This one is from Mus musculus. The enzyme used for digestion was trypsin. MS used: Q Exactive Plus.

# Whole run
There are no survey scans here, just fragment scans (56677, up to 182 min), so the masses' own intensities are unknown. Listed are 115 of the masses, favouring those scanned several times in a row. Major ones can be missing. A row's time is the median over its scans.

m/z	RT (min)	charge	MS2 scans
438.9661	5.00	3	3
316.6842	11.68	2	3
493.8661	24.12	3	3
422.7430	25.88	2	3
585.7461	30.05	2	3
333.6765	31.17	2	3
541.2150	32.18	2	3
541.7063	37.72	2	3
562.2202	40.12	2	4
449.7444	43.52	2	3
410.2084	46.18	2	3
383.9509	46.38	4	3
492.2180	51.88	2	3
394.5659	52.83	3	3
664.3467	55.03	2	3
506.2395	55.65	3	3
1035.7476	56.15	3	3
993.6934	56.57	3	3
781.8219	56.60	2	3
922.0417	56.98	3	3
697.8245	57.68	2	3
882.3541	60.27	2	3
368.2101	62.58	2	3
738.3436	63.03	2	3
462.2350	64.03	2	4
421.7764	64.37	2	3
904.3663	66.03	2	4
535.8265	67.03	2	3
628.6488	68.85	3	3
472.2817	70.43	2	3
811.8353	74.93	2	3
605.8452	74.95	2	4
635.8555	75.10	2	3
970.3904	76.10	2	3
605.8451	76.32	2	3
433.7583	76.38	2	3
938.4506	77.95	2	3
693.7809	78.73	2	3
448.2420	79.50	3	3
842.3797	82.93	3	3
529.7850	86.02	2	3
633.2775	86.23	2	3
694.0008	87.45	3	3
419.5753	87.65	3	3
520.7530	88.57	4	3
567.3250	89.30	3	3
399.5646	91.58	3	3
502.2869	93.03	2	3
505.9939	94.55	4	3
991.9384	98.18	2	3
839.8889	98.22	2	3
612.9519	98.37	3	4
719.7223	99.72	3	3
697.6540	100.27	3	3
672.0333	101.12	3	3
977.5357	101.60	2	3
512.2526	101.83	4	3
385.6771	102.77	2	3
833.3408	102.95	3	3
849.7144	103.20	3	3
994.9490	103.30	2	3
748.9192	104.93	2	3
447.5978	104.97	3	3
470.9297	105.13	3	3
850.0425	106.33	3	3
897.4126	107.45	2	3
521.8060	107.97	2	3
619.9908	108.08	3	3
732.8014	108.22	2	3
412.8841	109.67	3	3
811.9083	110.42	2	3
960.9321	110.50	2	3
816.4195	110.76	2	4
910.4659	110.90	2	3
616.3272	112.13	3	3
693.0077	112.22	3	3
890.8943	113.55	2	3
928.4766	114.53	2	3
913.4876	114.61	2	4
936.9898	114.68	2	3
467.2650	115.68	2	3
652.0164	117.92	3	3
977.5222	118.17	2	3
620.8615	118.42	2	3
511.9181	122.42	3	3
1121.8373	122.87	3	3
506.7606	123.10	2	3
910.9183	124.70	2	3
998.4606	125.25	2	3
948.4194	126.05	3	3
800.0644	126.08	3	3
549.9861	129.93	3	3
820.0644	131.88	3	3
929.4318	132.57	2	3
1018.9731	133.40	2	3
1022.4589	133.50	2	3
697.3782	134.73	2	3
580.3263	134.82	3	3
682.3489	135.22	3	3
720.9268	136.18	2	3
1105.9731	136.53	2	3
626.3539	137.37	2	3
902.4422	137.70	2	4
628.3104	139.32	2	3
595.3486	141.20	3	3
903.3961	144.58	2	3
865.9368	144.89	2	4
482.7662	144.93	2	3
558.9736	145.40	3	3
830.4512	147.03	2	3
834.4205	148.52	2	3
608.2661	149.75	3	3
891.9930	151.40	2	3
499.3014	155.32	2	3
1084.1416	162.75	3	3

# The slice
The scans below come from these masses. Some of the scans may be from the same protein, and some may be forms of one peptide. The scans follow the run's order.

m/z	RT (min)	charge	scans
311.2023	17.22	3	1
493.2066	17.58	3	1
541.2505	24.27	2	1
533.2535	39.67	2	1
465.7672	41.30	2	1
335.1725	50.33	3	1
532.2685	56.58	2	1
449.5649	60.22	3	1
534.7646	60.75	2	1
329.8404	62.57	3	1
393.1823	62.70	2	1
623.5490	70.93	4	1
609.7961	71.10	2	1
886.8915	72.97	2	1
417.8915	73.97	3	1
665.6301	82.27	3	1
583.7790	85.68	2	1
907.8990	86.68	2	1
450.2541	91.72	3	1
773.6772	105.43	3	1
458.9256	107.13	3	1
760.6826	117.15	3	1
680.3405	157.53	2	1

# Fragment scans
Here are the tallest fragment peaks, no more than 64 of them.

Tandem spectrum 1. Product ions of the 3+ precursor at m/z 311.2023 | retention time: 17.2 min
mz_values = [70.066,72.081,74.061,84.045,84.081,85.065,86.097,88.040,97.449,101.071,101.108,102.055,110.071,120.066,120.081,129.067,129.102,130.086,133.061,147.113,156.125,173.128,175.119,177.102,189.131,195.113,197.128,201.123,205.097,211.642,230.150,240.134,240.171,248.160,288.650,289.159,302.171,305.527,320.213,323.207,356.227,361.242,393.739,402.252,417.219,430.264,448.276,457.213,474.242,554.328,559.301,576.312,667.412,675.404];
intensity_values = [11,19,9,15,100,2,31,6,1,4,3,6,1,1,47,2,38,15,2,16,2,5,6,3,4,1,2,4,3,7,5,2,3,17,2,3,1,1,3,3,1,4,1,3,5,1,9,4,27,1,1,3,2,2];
First choice: KKVQSLTK
Est. probability: 99%
From: Excitatory amino acid transporter 1 (Slc1a3, P56564)
Ion assignments: immonium K-NH3 = 84.081, b2 2+ = 129.102, immonium L/I = 86.097, immonium V = 72.081, y2 = 248.160, y1 = 147.113, immonium Q-NH3 = 84.045, y1-NH3 = 130.086, y4 = 448.276, y1 2+ = 74.061, y2-H2O = 230.150, y3 = 361.242, immonium Q = 101.071, a1 = 101.108, b2-NH3 = 240.171, y7 2+ = 402.252, b6-NH3 = 667.412, y6 = 675.404, y7-NH3 2+ = 393.739, y4-H2O = 430.264, internal SLT = 302.171, precursor-NH3 3+ = 305.527, b5-NH3 = 554.328, internal KVQ = 356.227

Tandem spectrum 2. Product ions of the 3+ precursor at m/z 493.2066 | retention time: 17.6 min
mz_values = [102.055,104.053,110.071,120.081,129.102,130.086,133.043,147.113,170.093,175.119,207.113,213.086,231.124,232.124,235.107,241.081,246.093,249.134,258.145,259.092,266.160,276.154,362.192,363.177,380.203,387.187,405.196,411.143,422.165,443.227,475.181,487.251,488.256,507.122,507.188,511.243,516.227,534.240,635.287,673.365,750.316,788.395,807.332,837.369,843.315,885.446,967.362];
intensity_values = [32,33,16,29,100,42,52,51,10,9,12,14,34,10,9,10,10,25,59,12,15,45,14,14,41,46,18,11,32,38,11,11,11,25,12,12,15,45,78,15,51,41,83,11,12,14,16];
First choice: KHNMC(+57.02)GDTEEEK
Est. probability: 99%
From: Glutathione S-transferase Mu 5 (Gstm5, P48774)
Ion assignments: y1-H2O = 129.102, y7 = 807.332, y5 = 635.287, y2-H2O = 258.145, immonium C(cam) = 133.043, y1 = 147.113, y6 = 750.316, y3-H2O = 387.187, y4 = 534.240, y2 = 276.154, y1-NH3 = 130.086, b3 = 380.203, immonium M = 104.053, b7 2+ = 422.165, immonium E = 102.055, b2-NH3 = 249.134, y3 = 405.196, y8 = 967.362, immonium H = 110.071, y4-H2O = 516.227, b2 = 266.160, b3-H2O = 362.192, b3-NH3 = 363.177, internal EE = 259.092, b4 = 511.243, b7 = 843.315, y8-H2O 2+ = 475.181, internal EE-H2O = 241.081

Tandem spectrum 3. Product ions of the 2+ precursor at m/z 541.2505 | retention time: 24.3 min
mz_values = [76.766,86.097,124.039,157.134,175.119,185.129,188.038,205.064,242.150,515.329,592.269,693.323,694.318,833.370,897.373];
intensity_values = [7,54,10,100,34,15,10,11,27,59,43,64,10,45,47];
First choice: ALGM(+15.99)TSSQDR
Est. probability: 99%
From: Neurabin-1 (Ppp1r9a, H3BJD6)
Ion assignments: a2 = 157.134, y6 = 693.323, immonium L/I = 86.097, y8 = 897.373, y8-CH4SO = 833.370, y5 = 592.269, y1 = 175.119, b3 = 242.150, b2 = 185.129, internal GM(+15.99) = 205.064

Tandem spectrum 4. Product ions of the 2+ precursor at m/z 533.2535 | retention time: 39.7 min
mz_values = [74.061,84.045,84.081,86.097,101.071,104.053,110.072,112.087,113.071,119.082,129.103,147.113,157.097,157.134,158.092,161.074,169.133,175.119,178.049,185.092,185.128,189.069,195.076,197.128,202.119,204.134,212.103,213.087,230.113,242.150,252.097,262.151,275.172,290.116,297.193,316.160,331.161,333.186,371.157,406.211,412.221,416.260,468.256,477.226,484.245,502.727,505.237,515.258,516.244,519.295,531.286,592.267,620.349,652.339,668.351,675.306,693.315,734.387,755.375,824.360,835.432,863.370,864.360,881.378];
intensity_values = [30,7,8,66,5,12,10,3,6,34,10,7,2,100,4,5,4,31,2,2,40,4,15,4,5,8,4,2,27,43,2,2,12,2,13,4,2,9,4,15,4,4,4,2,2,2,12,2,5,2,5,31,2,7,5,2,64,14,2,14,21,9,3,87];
Compared with scan 3, this peptide measures about 15.99 Da lighter. The peaks in common include scan 3's b2, b3, y1, y5 and y6. Shifted by that mass: scan 3's y8 to 881.378.
First choice: ALGMTSSQDR
Est. probability: 99%
From: Neurabin-1 (Ppp1r9a, H3BJD6)
Ion assignments: a2 = 157.134, y8 = 881.378, immonium L/I = 86.097, y6 = 693.315, b3 = 242.150, b2 = 185.128, y1 = 175.119, y5 = 592.267, immonium T = 74.061, y7 = 824.360, immonium M = 104.053, y4 = 505.237, y8-H2O = 863.370, immonium Q-NH3 = 84.045, immonium Q = 101.071, internal GM-CO = 161.074, y1-NH3 = 158.092, internal GM = 189.069, immonium R-NH3 = 112.087, internal GMT = 290.116, y6-H2O = 675.306
Another precursor seems to contribute: TQTGGTIMAGK, charge 2, m/z 532.77; its peaks: y1 = 147.113, y2 = 204.134, b2 = 230.113, y3 = 275.172, b3 = 331.161, y4 = 406.211, y5 = 519.295, y8 = 734.387, y9 = 835.432

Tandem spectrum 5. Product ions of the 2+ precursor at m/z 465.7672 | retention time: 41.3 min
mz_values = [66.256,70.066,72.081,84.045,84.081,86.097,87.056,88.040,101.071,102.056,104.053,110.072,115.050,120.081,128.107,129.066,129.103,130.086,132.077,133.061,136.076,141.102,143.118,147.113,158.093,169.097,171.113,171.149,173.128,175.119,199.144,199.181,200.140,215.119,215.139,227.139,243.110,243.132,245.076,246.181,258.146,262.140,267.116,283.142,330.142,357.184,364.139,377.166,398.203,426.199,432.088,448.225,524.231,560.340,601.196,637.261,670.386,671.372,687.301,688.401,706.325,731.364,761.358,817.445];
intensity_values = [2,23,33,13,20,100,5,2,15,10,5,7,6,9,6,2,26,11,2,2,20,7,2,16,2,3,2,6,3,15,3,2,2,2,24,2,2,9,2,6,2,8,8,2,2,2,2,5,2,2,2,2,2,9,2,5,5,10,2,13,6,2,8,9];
First choice: LEQSNIVK
Est. probability: 85%
From: Peptidyl-prolyl cis-trans isomerase FKBP4 (Fkbp4, P30416)
Ion assignments: immonium L/I = 86.097, immonium V = 72.081, y1-H2O = 129.103, a2 = 215.139, immonium K-NH3 = 84.081, y1 = 147.113, immonium Q = 101.071, y6 = 688.401, immonium E-H2O = 84.045, y1-NH3 = 130.086, y6-NH3 = 671.372, immonium E = 102.056, y5 = 560.340, y7 = 817.445, b2 = 243.132, y2 = 246.181, y6-H2O = 670.386, immonium N = 87.056, internal QSN = 330.142

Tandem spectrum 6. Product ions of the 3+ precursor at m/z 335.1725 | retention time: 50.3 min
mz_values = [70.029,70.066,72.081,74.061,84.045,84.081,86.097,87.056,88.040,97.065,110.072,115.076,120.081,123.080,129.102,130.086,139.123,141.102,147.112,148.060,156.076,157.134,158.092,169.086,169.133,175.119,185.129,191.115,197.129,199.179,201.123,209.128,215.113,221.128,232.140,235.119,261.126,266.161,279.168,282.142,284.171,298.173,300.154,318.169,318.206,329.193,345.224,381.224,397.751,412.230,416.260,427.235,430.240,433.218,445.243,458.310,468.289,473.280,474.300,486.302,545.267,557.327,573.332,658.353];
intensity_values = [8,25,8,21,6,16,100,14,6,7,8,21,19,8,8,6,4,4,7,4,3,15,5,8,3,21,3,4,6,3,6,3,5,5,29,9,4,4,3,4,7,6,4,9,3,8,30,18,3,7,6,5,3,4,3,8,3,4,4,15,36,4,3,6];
First choice: M(+15.99)LTFNPHK
Est. probability: 90%
From: Mitogen-activated protein kinase 1 (Mapk1, P63085) (or a close relative)
Ion assignments: immonium L/I = 86.097, immonium P = 70.066, y1 2+ = 74.061, immonium F = 120.081, y3 = 381.224, immonium K-NH3 = 84.081, immonium N = 87.056, y1-H2O = 129.102, immonium H = 110.072, y1 = 147.112, y2 = 284.171, y1-NH3 = 130.086, b2-CH4SO = 197.129, b3-CH4SO = 298.173, y2-H2O = 266.161, b2 = 261.126, y3 2+ = 191.115, b4-CH4SO = 445.243
Another precursor seems to contribute: RTATDLIGR, charge 3, m/z 334.86; its peaks: y1 = 175.119, y2 = 232.140, b3 = 329.193, y3 = 345.224, b4 = 430.240, y4 = 458.310, b5 = 545.267, y5 = 573.332, b6 = 658.353

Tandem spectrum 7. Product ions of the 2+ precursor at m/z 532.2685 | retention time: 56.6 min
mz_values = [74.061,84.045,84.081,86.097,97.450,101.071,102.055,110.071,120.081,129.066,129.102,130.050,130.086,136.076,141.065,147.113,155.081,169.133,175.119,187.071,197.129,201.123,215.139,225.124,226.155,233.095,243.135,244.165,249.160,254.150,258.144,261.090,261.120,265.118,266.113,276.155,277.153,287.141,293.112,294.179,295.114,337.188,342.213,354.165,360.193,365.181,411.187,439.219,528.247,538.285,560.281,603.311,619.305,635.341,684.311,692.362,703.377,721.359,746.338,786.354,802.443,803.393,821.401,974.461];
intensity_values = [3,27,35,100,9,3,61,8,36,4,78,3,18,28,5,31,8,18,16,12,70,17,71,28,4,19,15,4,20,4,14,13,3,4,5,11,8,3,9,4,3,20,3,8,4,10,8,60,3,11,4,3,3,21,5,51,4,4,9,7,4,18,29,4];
First choice: ELEGPVYEK
Est. probability: 99%
From: SLIT-ROBO Rho GTPase-activating protein 3 (Srgap3, Q812A2)
Ion assignments: immonium L/I = 86.097, y1-H2O = 129.102, a2 = 215.139, internal PV = 197.129, a1 = 102.055, y3 = 439.219, y6 = 692.362, immonium K-NH3 = 84.081, y1 = 147.113, y7 = 821.401, b2-H2O = 225.124, immonium Y = 136.076, immonium E-H2O = 84.045, y5 = 635.341, y1-NH3 = 130.086, internal PV-CO = 169.133, y7-H2O = 803.393, b2 = 243.135, y2-H2O = 258.144, internal EG = 187.071, y2 = 276.155, y4 = 538.285, internal YE = 293.112, internal GP = 155.081, b4-H2O = 411.187, b3-H2O = 354.165, internal PVY = 360.193, internal YE-CO = 265.118, internal GPV = 254.150

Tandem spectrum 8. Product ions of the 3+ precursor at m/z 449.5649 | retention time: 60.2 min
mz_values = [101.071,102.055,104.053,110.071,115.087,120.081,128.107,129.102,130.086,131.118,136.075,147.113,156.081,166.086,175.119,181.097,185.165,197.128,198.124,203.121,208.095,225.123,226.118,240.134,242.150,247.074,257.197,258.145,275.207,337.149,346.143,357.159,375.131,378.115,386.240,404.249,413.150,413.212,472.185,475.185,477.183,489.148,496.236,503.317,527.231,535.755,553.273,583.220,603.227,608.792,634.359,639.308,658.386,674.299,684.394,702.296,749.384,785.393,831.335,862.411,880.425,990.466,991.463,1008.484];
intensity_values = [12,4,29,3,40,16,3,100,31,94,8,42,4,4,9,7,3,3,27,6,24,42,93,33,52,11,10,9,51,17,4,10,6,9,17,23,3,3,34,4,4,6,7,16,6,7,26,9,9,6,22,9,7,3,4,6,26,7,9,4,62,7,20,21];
First choice: IQPQMDMVEKK
Est. probability: 99%
From: Ketosamine-3-kinase (Fn3krp, Q8K274)
Ion assignments: y1-H2O = 129.102, internal QP = 226.118, y7 = 880.425, b2 = 242.150, y2 = 275.207, b2-NH3 = 225.123, y1 = 147.113, internal PQMD = 472.185, internal EK-H2O = 240.134, y1-NH3 = 130.086, immonium M = 104.053, internal QP-CO = 198.124, y6 = 749.384, y9 2+ = 553.273, y3 = 404.249, y5 = 634.359, y8 = 1008.484, y8-NH3 = 991.463, y3-H2O = 386.240, y4 = 503.317, immonium Q = 101.071, internal MD = 247.074, internal PQM = 357.159, y2-H2O = 257.197, internal PQMDM = 603.227, internal EK = 258.145, internal MDM = 378.115, y8-NH3 2+ = 496.236, y8-H2O = 990.466, internal PQMDMV = 702.296, y10-NH3 2+ = 608.792, internal QMD = 375.131, immonium E = 102.055, internal DMVE = 475.185, y7-H2O = 862.411, internal DMV = 346.143, internal MDMV = 477.183

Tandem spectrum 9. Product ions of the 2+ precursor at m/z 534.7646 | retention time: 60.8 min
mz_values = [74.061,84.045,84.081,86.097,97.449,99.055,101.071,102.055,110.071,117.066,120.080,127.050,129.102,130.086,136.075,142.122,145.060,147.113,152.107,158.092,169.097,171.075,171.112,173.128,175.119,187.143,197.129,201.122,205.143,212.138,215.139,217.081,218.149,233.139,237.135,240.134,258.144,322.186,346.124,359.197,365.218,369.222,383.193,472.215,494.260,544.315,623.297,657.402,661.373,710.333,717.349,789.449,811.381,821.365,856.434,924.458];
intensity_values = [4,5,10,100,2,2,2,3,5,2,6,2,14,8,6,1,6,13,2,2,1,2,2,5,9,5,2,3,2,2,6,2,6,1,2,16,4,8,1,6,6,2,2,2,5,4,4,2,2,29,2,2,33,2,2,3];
First choice: GSLTSEEFAK
Est. probability: 99%
From: Vacuolar protein-sorting-associated protein 36 (Vps36, Q91XD6)
Ion assignments: immonium L/I = 86.097, y7 = 811.381, y6 = 710.333, b3-H2O = 240.134, y1-H2O = 129.102, y1 = 147.113, immonium K-NH3 = 84.081, y1-NH3 = 130.086, b2 = 145.060, y3 = 365.218, internal LT = 215.139, immonium F = 120.080, y2 = 218.149, internal LT-CO = 187.143, immonium E-H2O = 84.045, y4 = 494.260, b3 = 258.144, y5 = 623.297, immonium T = 74.061, y2-NH3 = 201.122, immonium E = 102.055, y8 = 924.458, a2 = 117.066, internal SE = 217.081, internal LT-H2O = 197.129, b2-H2O = 127.050, internal SEE = 346.124

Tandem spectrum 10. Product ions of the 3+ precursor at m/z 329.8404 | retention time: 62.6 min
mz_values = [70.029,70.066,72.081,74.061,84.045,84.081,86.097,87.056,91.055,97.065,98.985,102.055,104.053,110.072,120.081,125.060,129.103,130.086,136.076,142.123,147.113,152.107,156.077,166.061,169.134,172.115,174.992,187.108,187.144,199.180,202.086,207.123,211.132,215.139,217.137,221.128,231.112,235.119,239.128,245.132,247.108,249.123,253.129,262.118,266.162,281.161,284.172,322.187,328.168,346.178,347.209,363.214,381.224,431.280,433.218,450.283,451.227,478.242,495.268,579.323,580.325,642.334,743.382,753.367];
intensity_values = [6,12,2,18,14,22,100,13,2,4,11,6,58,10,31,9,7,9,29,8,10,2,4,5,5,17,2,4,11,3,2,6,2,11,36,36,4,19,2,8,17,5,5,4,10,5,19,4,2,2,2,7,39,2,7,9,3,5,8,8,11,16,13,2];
Relative to scan 6, this peptide measures about 16.00 Da lighter. Shared peaks include scan 6's y1, y1 2+, y2 and y3. Shifted by that mass: that scan's b2 to 245.132.
First choice: MLTFNPHK
Est. probability: 99%
From: Mitogen-activated protein kinase 1 (Mapk1, P63085) (or a close relative)
Ion assignments: immonium L/I = 86.097, immonium M = 104.053, y3 = 381.224, a2 = 217.137, internal TF-CO = 221.128, immonium F = 120.081, immonium K-NH3 = 84.081, internal PH = 235.119, y2 = 284.172, y1 2+ = 74.061, y5 = 642.334, y6 = 743.382, immonium N = 87.056, immonium P = 70.066, internal LT = 215.139, internal LT-CO = 187.144, y2-H2O = 266.162, y1 = 147.113, immonium H = 110.072, y1-NH3 = 130.086, y4 = 495.268, b2 = 245.132, y1-H2O = 129.103, y3-H2O = 363.214, internal PH-CO = 207.123, internal TF = 249.123, y4-NH3 = 478.242, internal TF-H2O = 231.112, internal FN = 262.118, b3-H2O = 328.168, b3 = 346.178

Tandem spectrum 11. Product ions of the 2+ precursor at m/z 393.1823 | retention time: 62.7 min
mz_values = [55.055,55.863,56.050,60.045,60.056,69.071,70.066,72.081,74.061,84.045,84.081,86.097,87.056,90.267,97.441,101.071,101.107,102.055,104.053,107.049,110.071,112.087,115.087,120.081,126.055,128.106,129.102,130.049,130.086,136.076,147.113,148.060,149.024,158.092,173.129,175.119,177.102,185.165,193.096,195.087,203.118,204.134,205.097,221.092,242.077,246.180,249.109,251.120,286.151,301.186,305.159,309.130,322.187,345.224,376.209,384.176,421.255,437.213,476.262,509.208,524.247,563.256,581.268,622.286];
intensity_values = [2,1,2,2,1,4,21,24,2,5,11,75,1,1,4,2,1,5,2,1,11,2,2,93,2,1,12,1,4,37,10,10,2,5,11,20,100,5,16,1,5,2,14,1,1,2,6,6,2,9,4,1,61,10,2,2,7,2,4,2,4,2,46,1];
First choice: GFGSDFR
Est. probability: 99%
From: Beta-hexosaminidase subunit beta (Hexb, P20060)
Ion assignments: a2 = 177.102, immonium F = 120.081, y2 = 322.187, y5 = 581.268, y1 = 175.119, b2 = 205.097, y1-NH3 = 158.092, y4 = 524.247, y2-NH3 = 305.159, immonium S = 60.045, y5-H2O = 563.256, y3 = 437.213, immonium R-NH3 = 112.087, precursor-H2O 2+ = 384.176

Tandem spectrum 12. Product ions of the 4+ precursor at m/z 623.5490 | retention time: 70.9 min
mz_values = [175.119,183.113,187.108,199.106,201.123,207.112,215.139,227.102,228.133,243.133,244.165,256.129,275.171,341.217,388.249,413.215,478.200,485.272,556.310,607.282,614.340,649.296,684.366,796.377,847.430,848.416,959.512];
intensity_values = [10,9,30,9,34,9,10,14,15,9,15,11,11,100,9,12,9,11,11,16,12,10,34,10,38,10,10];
First choice: VGEVC(+57.02)HITC(+57.02)KPEYAYGAAGSPPK
Est. probability: 90%
From: Peptidyl-prolyl cis-trans isomerase FKBP4 (Fkbp4, P30416)
Ion assignments: y3 = 341.217, y9 = 847.430, y8 = 684.366, y2 = 244.165, internal PE = 227.102, y5 = 485.272, y6 = 556.310, internal IT = 215.139, internal PE-CO = 199.106

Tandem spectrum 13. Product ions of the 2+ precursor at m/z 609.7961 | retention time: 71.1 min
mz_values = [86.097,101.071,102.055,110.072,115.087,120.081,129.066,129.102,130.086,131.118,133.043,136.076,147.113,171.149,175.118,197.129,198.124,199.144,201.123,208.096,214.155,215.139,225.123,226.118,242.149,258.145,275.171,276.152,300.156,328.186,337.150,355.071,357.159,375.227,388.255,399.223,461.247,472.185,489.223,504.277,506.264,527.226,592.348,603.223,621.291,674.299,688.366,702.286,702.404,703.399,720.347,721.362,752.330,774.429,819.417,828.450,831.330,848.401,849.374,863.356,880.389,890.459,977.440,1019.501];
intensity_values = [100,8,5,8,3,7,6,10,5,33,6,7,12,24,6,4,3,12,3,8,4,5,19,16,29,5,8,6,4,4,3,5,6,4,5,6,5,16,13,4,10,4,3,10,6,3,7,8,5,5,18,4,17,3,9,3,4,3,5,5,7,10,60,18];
Against scan 8, the neutral mass is about 128.10 Da lighter. The peaks in common include scan 8's b2 and y1. Shifted by that mass: that scan's y3 to 276.152 (y2 here), y4 to 375.227 (y3 here), y5 to 506.264 (y4 here), y6 to 621.291 (y5 here), y7 to 752.330 (y6 here).
First choice: IQPQMDMVEK
Est. probability: 99%
From: Ketosamine-3-kinase (Fn3krp, Q8K274)
Ion assignments: immonium L/I = 86.097, y8 = 977.440, b2 = 242.149, b2-NH3 = 225.123, y6 = 752.330, internal QP = 226.118, internal PQMD = 472.185, y8 2+ = 489.223, y1 = 147.113, y1-H2O = 129.102, internal PQMDM = 603.223, y4 = 506.264, immonium Q = 101.071, y7 = 880.389, y5 = 621.291, internal PQM = 357.159, y2 = 276.152, immonium E = 102.055, y1-NH3 = 130.086, y2-H2O = 258.145, y7-NH3 = 863.356, a2 = 214.155, y3 = 375.227, internal QP-CO = 198.124

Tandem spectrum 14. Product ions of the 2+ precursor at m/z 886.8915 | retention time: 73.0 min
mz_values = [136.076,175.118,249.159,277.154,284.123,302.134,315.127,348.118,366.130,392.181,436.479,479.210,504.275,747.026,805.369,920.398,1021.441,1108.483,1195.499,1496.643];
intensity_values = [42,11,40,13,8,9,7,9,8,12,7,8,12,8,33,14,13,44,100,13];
First choice: LYDSVSSTDGEDSLER
Est. probability: 99%
From: Neurabin-1 (Ppp1r9a, H3BJD6)
Ion assignments: y11 = 1195.499, y10 = 1108.483, immonium Y = 136.076, a2 = 249.159, y7 = 805.369, y8 = 920.398, y14 = 1496.643, b2 = 277.154, y9 = 1021.441, b3 = 392.181, y4 = 504.275, y1 = 175.118, internal YDS-H2O = 348.118, internal DSV = 302.134, internal YDS = 366.130, internal DSV-H2O = 284.123, b4 = 479.210

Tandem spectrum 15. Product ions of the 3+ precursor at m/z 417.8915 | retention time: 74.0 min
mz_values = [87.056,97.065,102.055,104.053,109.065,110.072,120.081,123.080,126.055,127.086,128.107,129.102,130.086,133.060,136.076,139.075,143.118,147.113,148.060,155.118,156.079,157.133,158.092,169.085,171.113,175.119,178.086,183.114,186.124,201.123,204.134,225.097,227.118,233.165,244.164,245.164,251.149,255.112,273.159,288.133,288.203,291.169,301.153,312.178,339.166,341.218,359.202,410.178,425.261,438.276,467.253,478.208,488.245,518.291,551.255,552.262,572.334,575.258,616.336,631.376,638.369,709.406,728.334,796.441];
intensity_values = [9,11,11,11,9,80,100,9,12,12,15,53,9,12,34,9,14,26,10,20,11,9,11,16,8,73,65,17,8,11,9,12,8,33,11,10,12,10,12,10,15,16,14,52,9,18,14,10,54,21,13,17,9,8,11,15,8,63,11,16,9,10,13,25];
First choice: (+42.01)-YIHSANVLHR
Est. probability: 80%
From: Mitogen-activated protein kinase 1 (Mapk1, P63085) (or a close relative), if the peptide is right
Ion assignments: immonium H = 110.072, y1 = 175.119, a1 = 178.086, y3 = 425.261, y2 = 312.178, immonium Y = 136.076, y7 = 796.441, a2 = 291.169, b2-H2O = 301.153, y8 2+ = 467.253, b6 = 728.334, y1-NH3 = 158.092, internal HSAN = 410.178, y6 = 709.406, y5 = 638.369, immonium N = 87.056

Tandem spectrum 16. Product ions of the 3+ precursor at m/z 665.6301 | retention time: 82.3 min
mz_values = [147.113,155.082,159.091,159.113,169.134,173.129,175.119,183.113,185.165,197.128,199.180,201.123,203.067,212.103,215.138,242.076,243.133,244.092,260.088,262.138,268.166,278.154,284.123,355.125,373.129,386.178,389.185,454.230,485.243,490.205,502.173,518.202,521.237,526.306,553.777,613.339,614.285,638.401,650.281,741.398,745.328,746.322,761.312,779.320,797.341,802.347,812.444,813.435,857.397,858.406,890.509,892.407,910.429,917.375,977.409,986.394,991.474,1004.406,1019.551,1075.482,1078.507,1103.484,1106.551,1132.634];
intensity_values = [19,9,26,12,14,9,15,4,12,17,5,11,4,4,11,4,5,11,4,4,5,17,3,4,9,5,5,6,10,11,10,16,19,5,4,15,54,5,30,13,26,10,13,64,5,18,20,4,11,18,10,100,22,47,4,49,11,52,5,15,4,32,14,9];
First choice: NRDVEMGN(+0.98)SVIEENEMK
Est. probability: 99%
From: Excitatory amino acid transporter 1 (Slc1a3, P56564)
Ion assignments: y7 = 892.407, y6 = 779.320, b5 = 614.285, b9 = 1004.406, b9-H2O = 986.394, b8 = 917.375, b10 = 1103.484, y5 = 650.281, b6 = 745.328, y1 = 147.113, y4 = 521.237, b7 = 802.347, y2 = 278.154, a10 = 1075.482, y6-H2O = 761.312, y8 = 991.474, internal IE-CO = 215.138, internal EN = 244.092, internal EENE = 502.173, b4 = 485.243, y3-H2O = 389.185, b3 = 386.178, internal IE = 243.133, internal GN(+0.98)S = 260.088, y9 = 1078.507, internal GN(+0.98)S-H2O = 242.076, internal N(+0.98)S = 203.067

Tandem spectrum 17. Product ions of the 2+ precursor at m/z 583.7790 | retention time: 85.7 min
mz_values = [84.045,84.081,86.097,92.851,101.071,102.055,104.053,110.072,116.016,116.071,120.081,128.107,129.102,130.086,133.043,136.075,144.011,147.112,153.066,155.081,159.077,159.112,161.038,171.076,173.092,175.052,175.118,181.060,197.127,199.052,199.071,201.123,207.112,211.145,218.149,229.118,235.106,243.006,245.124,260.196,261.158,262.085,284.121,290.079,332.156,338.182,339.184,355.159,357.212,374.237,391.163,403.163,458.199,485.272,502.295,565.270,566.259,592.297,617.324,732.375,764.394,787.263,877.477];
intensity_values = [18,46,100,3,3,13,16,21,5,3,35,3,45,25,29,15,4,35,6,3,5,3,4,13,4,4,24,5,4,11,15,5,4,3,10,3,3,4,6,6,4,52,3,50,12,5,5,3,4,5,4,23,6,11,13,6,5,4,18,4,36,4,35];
First choice: C(+57.02)ELFDQNLK
Est. probability: 99%
From: Trafficking protein particle complex subunit 4 (Trappc4, Q9ES56)
Ion assignments: immonium L/I = 86.097, a2 = 262.085, b2 = 290.079, immonium K-NH3 = 84.081, y1-H2O = 129.102, y6 = 764.394, y1 = 147.112, immonium F = 120.081, y7 = 877.477, a1 = 133.043, y1-NH3 = 130.086, b3 = 403.163, immonium E-H2O = 84.045, y5 = 617.324, y4 = 502.295, immonium E = 102.055, y4-NH3 = 485.272, y2 = 260.196, y3 = 374.237, internal LF = 261.158, y3-NH3 = 357.212, immonium Q = 101.071

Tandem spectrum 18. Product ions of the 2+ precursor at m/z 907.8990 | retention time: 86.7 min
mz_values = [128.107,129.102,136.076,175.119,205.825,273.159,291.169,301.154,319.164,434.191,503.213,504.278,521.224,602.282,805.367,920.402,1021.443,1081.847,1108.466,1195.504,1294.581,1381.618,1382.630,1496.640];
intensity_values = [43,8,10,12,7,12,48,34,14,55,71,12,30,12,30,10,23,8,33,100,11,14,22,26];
Relative to scan 14, this peptide measures about 42.02 Da heavier. The peaks in common include scan 14's y1, y4, y7, y8, y9, y10, y11 and y14. Shifted by that mass: scan 14's b2 to 319.164, b3 to 434.191, b4 to 521.224.
First choice: (+42.01)-LYDSVSSTDGEDSLER
Est. probability: 85%
From: Neurabin-1 (Ppp1r9a, H3BJD6)
Ion assignments: y11 = 1195.504, b4-H2O = 503.213, b3 = 434.191, a2 = 291.169, a1 = 128.107, b2-H2O = 301.154, y10 = 1108.466, y7 = 805.367, b4 = 521.224, y14 = 1496.640, y9 = 1021.443, y13 M+1 = 1382.630, y13 = 1381.618, b2 = 319.164, y4 = 504.278, y1 = 175.119, b5-H2O = 602.282, y12 = 1294.581, y8 = 920.402, immonium Y = 136.076

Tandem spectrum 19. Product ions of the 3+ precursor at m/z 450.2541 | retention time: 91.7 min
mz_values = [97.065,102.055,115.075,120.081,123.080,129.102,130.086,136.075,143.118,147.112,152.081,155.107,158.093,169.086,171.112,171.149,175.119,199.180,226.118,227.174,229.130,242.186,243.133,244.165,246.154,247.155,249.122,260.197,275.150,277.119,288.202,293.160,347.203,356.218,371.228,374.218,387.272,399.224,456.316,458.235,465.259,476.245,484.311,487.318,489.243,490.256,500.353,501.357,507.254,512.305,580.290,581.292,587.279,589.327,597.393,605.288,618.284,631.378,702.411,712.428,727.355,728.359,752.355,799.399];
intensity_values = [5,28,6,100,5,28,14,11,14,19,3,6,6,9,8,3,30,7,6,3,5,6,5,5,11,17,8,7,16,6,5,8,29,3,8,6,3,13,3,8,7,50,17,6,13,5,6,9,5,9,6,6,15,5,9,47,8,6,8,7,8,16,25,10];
First choice: LKELIFEETAR
Est. probability: 99%
From: Mitogen-activated protein kinase 1 (Mapk1, P63085)
Ion assignments: immonium F = 120.081, y4 = 476.245, y5 = 605.288, y1 = 175.119, y3 = 347.203, immonium E = 102.055, y6 = 752.355, b4 = 484.311, y5-H2O = 587.279, y2 = 246.154, b5 = 597.393, b3 = 371.228, internal FE-CO = 249.122, y4-H2O = 458.235, internal LI-CO = 199.180, internal FE = 277.119, b2 = 242.186, y1-NH3 = 158.093, y2-NH3 = 229.130, internal EL = 243.133, a4 = 456.316, internal LI = 227.174, internal ELI = 356.218

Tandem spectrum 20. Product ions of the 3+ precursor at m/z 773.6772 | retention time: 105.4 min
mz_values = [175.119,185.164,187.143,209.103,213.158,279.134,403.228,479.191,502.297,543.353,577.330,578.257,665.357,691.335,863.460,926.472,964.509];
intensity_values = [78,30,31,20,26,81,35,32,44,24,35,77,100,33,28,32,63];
First choice: (+26.02)-EGEHVIDQGDDGDNFYVIDR
Est. probability: 35%
From: cAMP-dependent protein kinase type II-beta regulatory subunit (Prkar2b, P31324), if the peptide is right
Ion assignments: y5 = 665.357, y1 = 175.119, b5 = 578.257, y4 = 502.297, y3 = 403.228, b6 = 691.335, b4 = 479.191, y7 = 926.472, internal VI-CO = 185.164, internal VI = 213.158

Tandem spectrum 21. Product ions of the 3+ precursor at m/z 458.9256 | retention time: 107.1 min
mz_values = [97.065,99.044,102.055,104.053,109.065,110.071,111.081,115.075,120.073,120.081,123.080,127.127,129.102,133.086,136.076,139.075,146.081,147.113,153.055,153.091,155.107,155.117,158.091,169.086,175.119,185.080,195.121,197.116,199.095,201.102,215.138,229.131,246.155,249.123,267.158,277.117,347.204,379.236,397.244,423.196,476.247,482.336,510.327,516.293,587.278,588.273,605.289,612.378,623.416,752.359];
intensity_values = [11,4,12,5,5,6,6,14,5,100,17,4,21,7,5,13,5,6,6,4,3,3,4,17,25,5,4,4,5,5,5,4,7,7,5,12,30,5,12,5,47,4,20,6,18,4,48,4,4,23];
Compared with scan 19, the neutral mass is about 26.01 Da heavier. The peaks in common include that scan's y1, y2, y3, y4, y5 and y6. Shifted by that mass: scan 19's b3 to 397.244, b4 to 510.327, b5 to 623.416.
First choice: (+26.02)-LKELIFEETAR
Est. probability: 90%
From: Mitogen-activated protein kinase 1 (Mapk1, P63085)
Ion assignments: immonium F = 120.081, y5 = 605.289, y4 = 476.247, y3 = 347.204, y1 = 175.119, y6 = 752.359, b4 = 510.327, y5-H2O = 587.278, b3 = 397.244, immonium E = 102.055, internal FE = 277.117, internal FE-CO = 249.123, y2 = 246.155, b3-H2O = 379.236, y2-NH3 = 229.131, b5 = 623.416, y1-NH3 = 158.091, a4 = 482.336

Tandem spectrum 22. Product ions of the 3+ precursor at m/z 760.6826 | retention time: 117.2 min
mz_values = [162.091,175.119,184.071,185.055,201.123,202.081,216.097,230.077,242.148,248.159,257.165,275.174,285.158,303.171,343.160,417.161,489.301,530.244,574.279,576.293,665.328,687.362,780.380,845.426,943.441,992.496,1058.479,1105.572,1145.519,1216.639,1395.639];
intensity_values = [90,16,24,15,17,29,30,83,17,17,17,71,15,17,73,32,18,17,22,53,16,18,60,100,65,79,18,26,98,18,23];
First choice: NDLQSPTEHISDYGFGGVMGR
Est. probability: 90%
From: SLIT-ROBO Rho GTPase-activating protein 3 (Srgap3, Q812A2)
Ion assignments: y11 = 1145.519, b2 = 230.077, b3 = 343.160, y9 = 943.441, y8 = 780.380, y6 = 576.293, internal QS = 216.097, a2 = 202.081, y13 = 1395.639, y10 = 1058.479, internal LQ = 242.148, internal IS = 201.123, internal PTEHIS = 665.328, y1 = 175.119

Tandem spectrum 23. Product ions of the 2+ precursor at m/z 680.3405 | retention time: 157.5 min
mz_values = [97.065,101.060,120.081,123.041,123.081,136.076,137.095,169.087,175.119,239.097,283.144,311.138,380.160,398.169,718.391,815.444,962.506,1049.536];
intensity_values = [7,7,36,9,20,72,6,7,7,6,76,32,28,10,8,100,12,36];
First choice: YFSFPGELLMR
Est. probability: 99%
From: Excitatory amino acid transporter 1 (Slc1a3, P56564) (or a close relative)
Ion assignments: y7 = 815.444, a2 = 283.144, immonium Y = 136.076, y9 = 1049.536, immonium F = 120.081, b2 = 311.138, b3-H2O = 380.160, y8 = 962.506, b3 = 398.169, y6 = 718.391, y1 = 175.119

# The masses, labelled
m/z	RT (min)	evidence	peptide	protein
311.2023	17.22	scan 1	KKVQSLTK	Slc1a3
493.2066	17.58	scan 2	KHNMC(+57.02)GDTEEEK	Gstm5
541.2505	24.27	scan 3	ALGM(+15.99)TSSQDR	Ppp1r9a
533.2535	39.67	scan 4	ALGMTSSQDR	Ppp1r9a
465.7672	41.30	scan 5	LEQSNIVK	Fkbp4
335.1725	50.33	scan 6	M(+15.99)LTFNPHK	Mapk1 (or a close relative)
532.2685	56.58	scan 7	ELEGPVYEK	Srgap3
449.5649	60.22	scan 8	IQPQMDMVEKK	Fn3krp
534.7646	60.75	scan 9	GSLTSEEFAK	Vps36
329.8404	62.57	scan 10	MLTFNPHK	Mapk1 (or a close relative)
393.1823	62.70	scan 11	GFGSDFR	Hexb
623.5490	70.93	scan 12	VGEVC(+57.02)HITC(+57.02)KPEYAYGAAGSPPK	Fkbp4
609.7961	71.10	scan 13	IQPQMDMVEK	Fn3krp
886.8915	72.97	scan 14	LYDSVSSTDGEDSLER	Ppp1r9a
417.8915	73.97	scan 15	(+42.01)-YIHSANVLHR (uncertain)	Mapk1 (or a close relative), if the peptide is right
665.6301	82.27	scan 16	NRDVEMGN(+0.98)SVIEENEMK	Slc1a3
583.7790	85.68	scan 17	C(+57.02)ELFDQNLK	Trappc4
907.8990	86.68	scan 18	(+42.01)-LYDSVSSTDGEDSLER	Ppp1r9a
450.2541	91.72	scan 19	LKELIFEETAR	Mapk1
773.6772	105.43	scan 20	(+26.02)-EGEHVIDQGDDGDNFYVIDR (only a guess)	Prkar2b, if the peptide is right
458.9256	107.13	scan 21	(+26.02)-LKELIFEETAR	Mapk1
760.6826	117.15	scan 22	NDLQSPTEHISDYGFGGVMGR	Srgap3
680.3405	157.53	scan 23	YFSFPGELLMR	Slc1a3 (or a close relative)

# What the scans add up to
- Scans 1, 16 and 23: 3 peptides of Excitatory amino acid transporter 1 (Slc1a3, P56564). These scans cover residues 31-38, 80-90 and 504-520 of its 543 residues. 1 of the peptides could also come from a close relative.
- Scans 3, 4, 14 and 18: 2 peptides of Neurabin-1 (Ppp1r9a, H3BJD6). These scans cover residues 904-919 and 1227-1236 of its 1292 residues.
- Scans 5 and 12: 2 peptides of Peptidyl-prolyl cis-trans isomerase FKBP4 (Fkbp4, P30416). These scans cover residues 99-121 and 267-274 of its 458 residues.
- Scans 6, 10, 19 and 21: 2 peptides of Mitogen-activated protein kinase 1 (Mapk1, P63085). These scans cover residues 291-298 and 341-351 of its 358 residues. 1 of the peptides could also come from a close relative. Scan 15 may belong here too.
- Scans 7 and 22: 2 peptides of SLIT-ROBO Rho GTPase-activating protein 3 (Srgap3, Q812A2). These scans cover residues 699-707 and 833-853 of its 1099 residues.
- Scans 8 and 13: 2 peptides of Ketosamine-3-kinase (Fn3krp, Q8K274). These scans cover residues 173-183 of its 309 residues.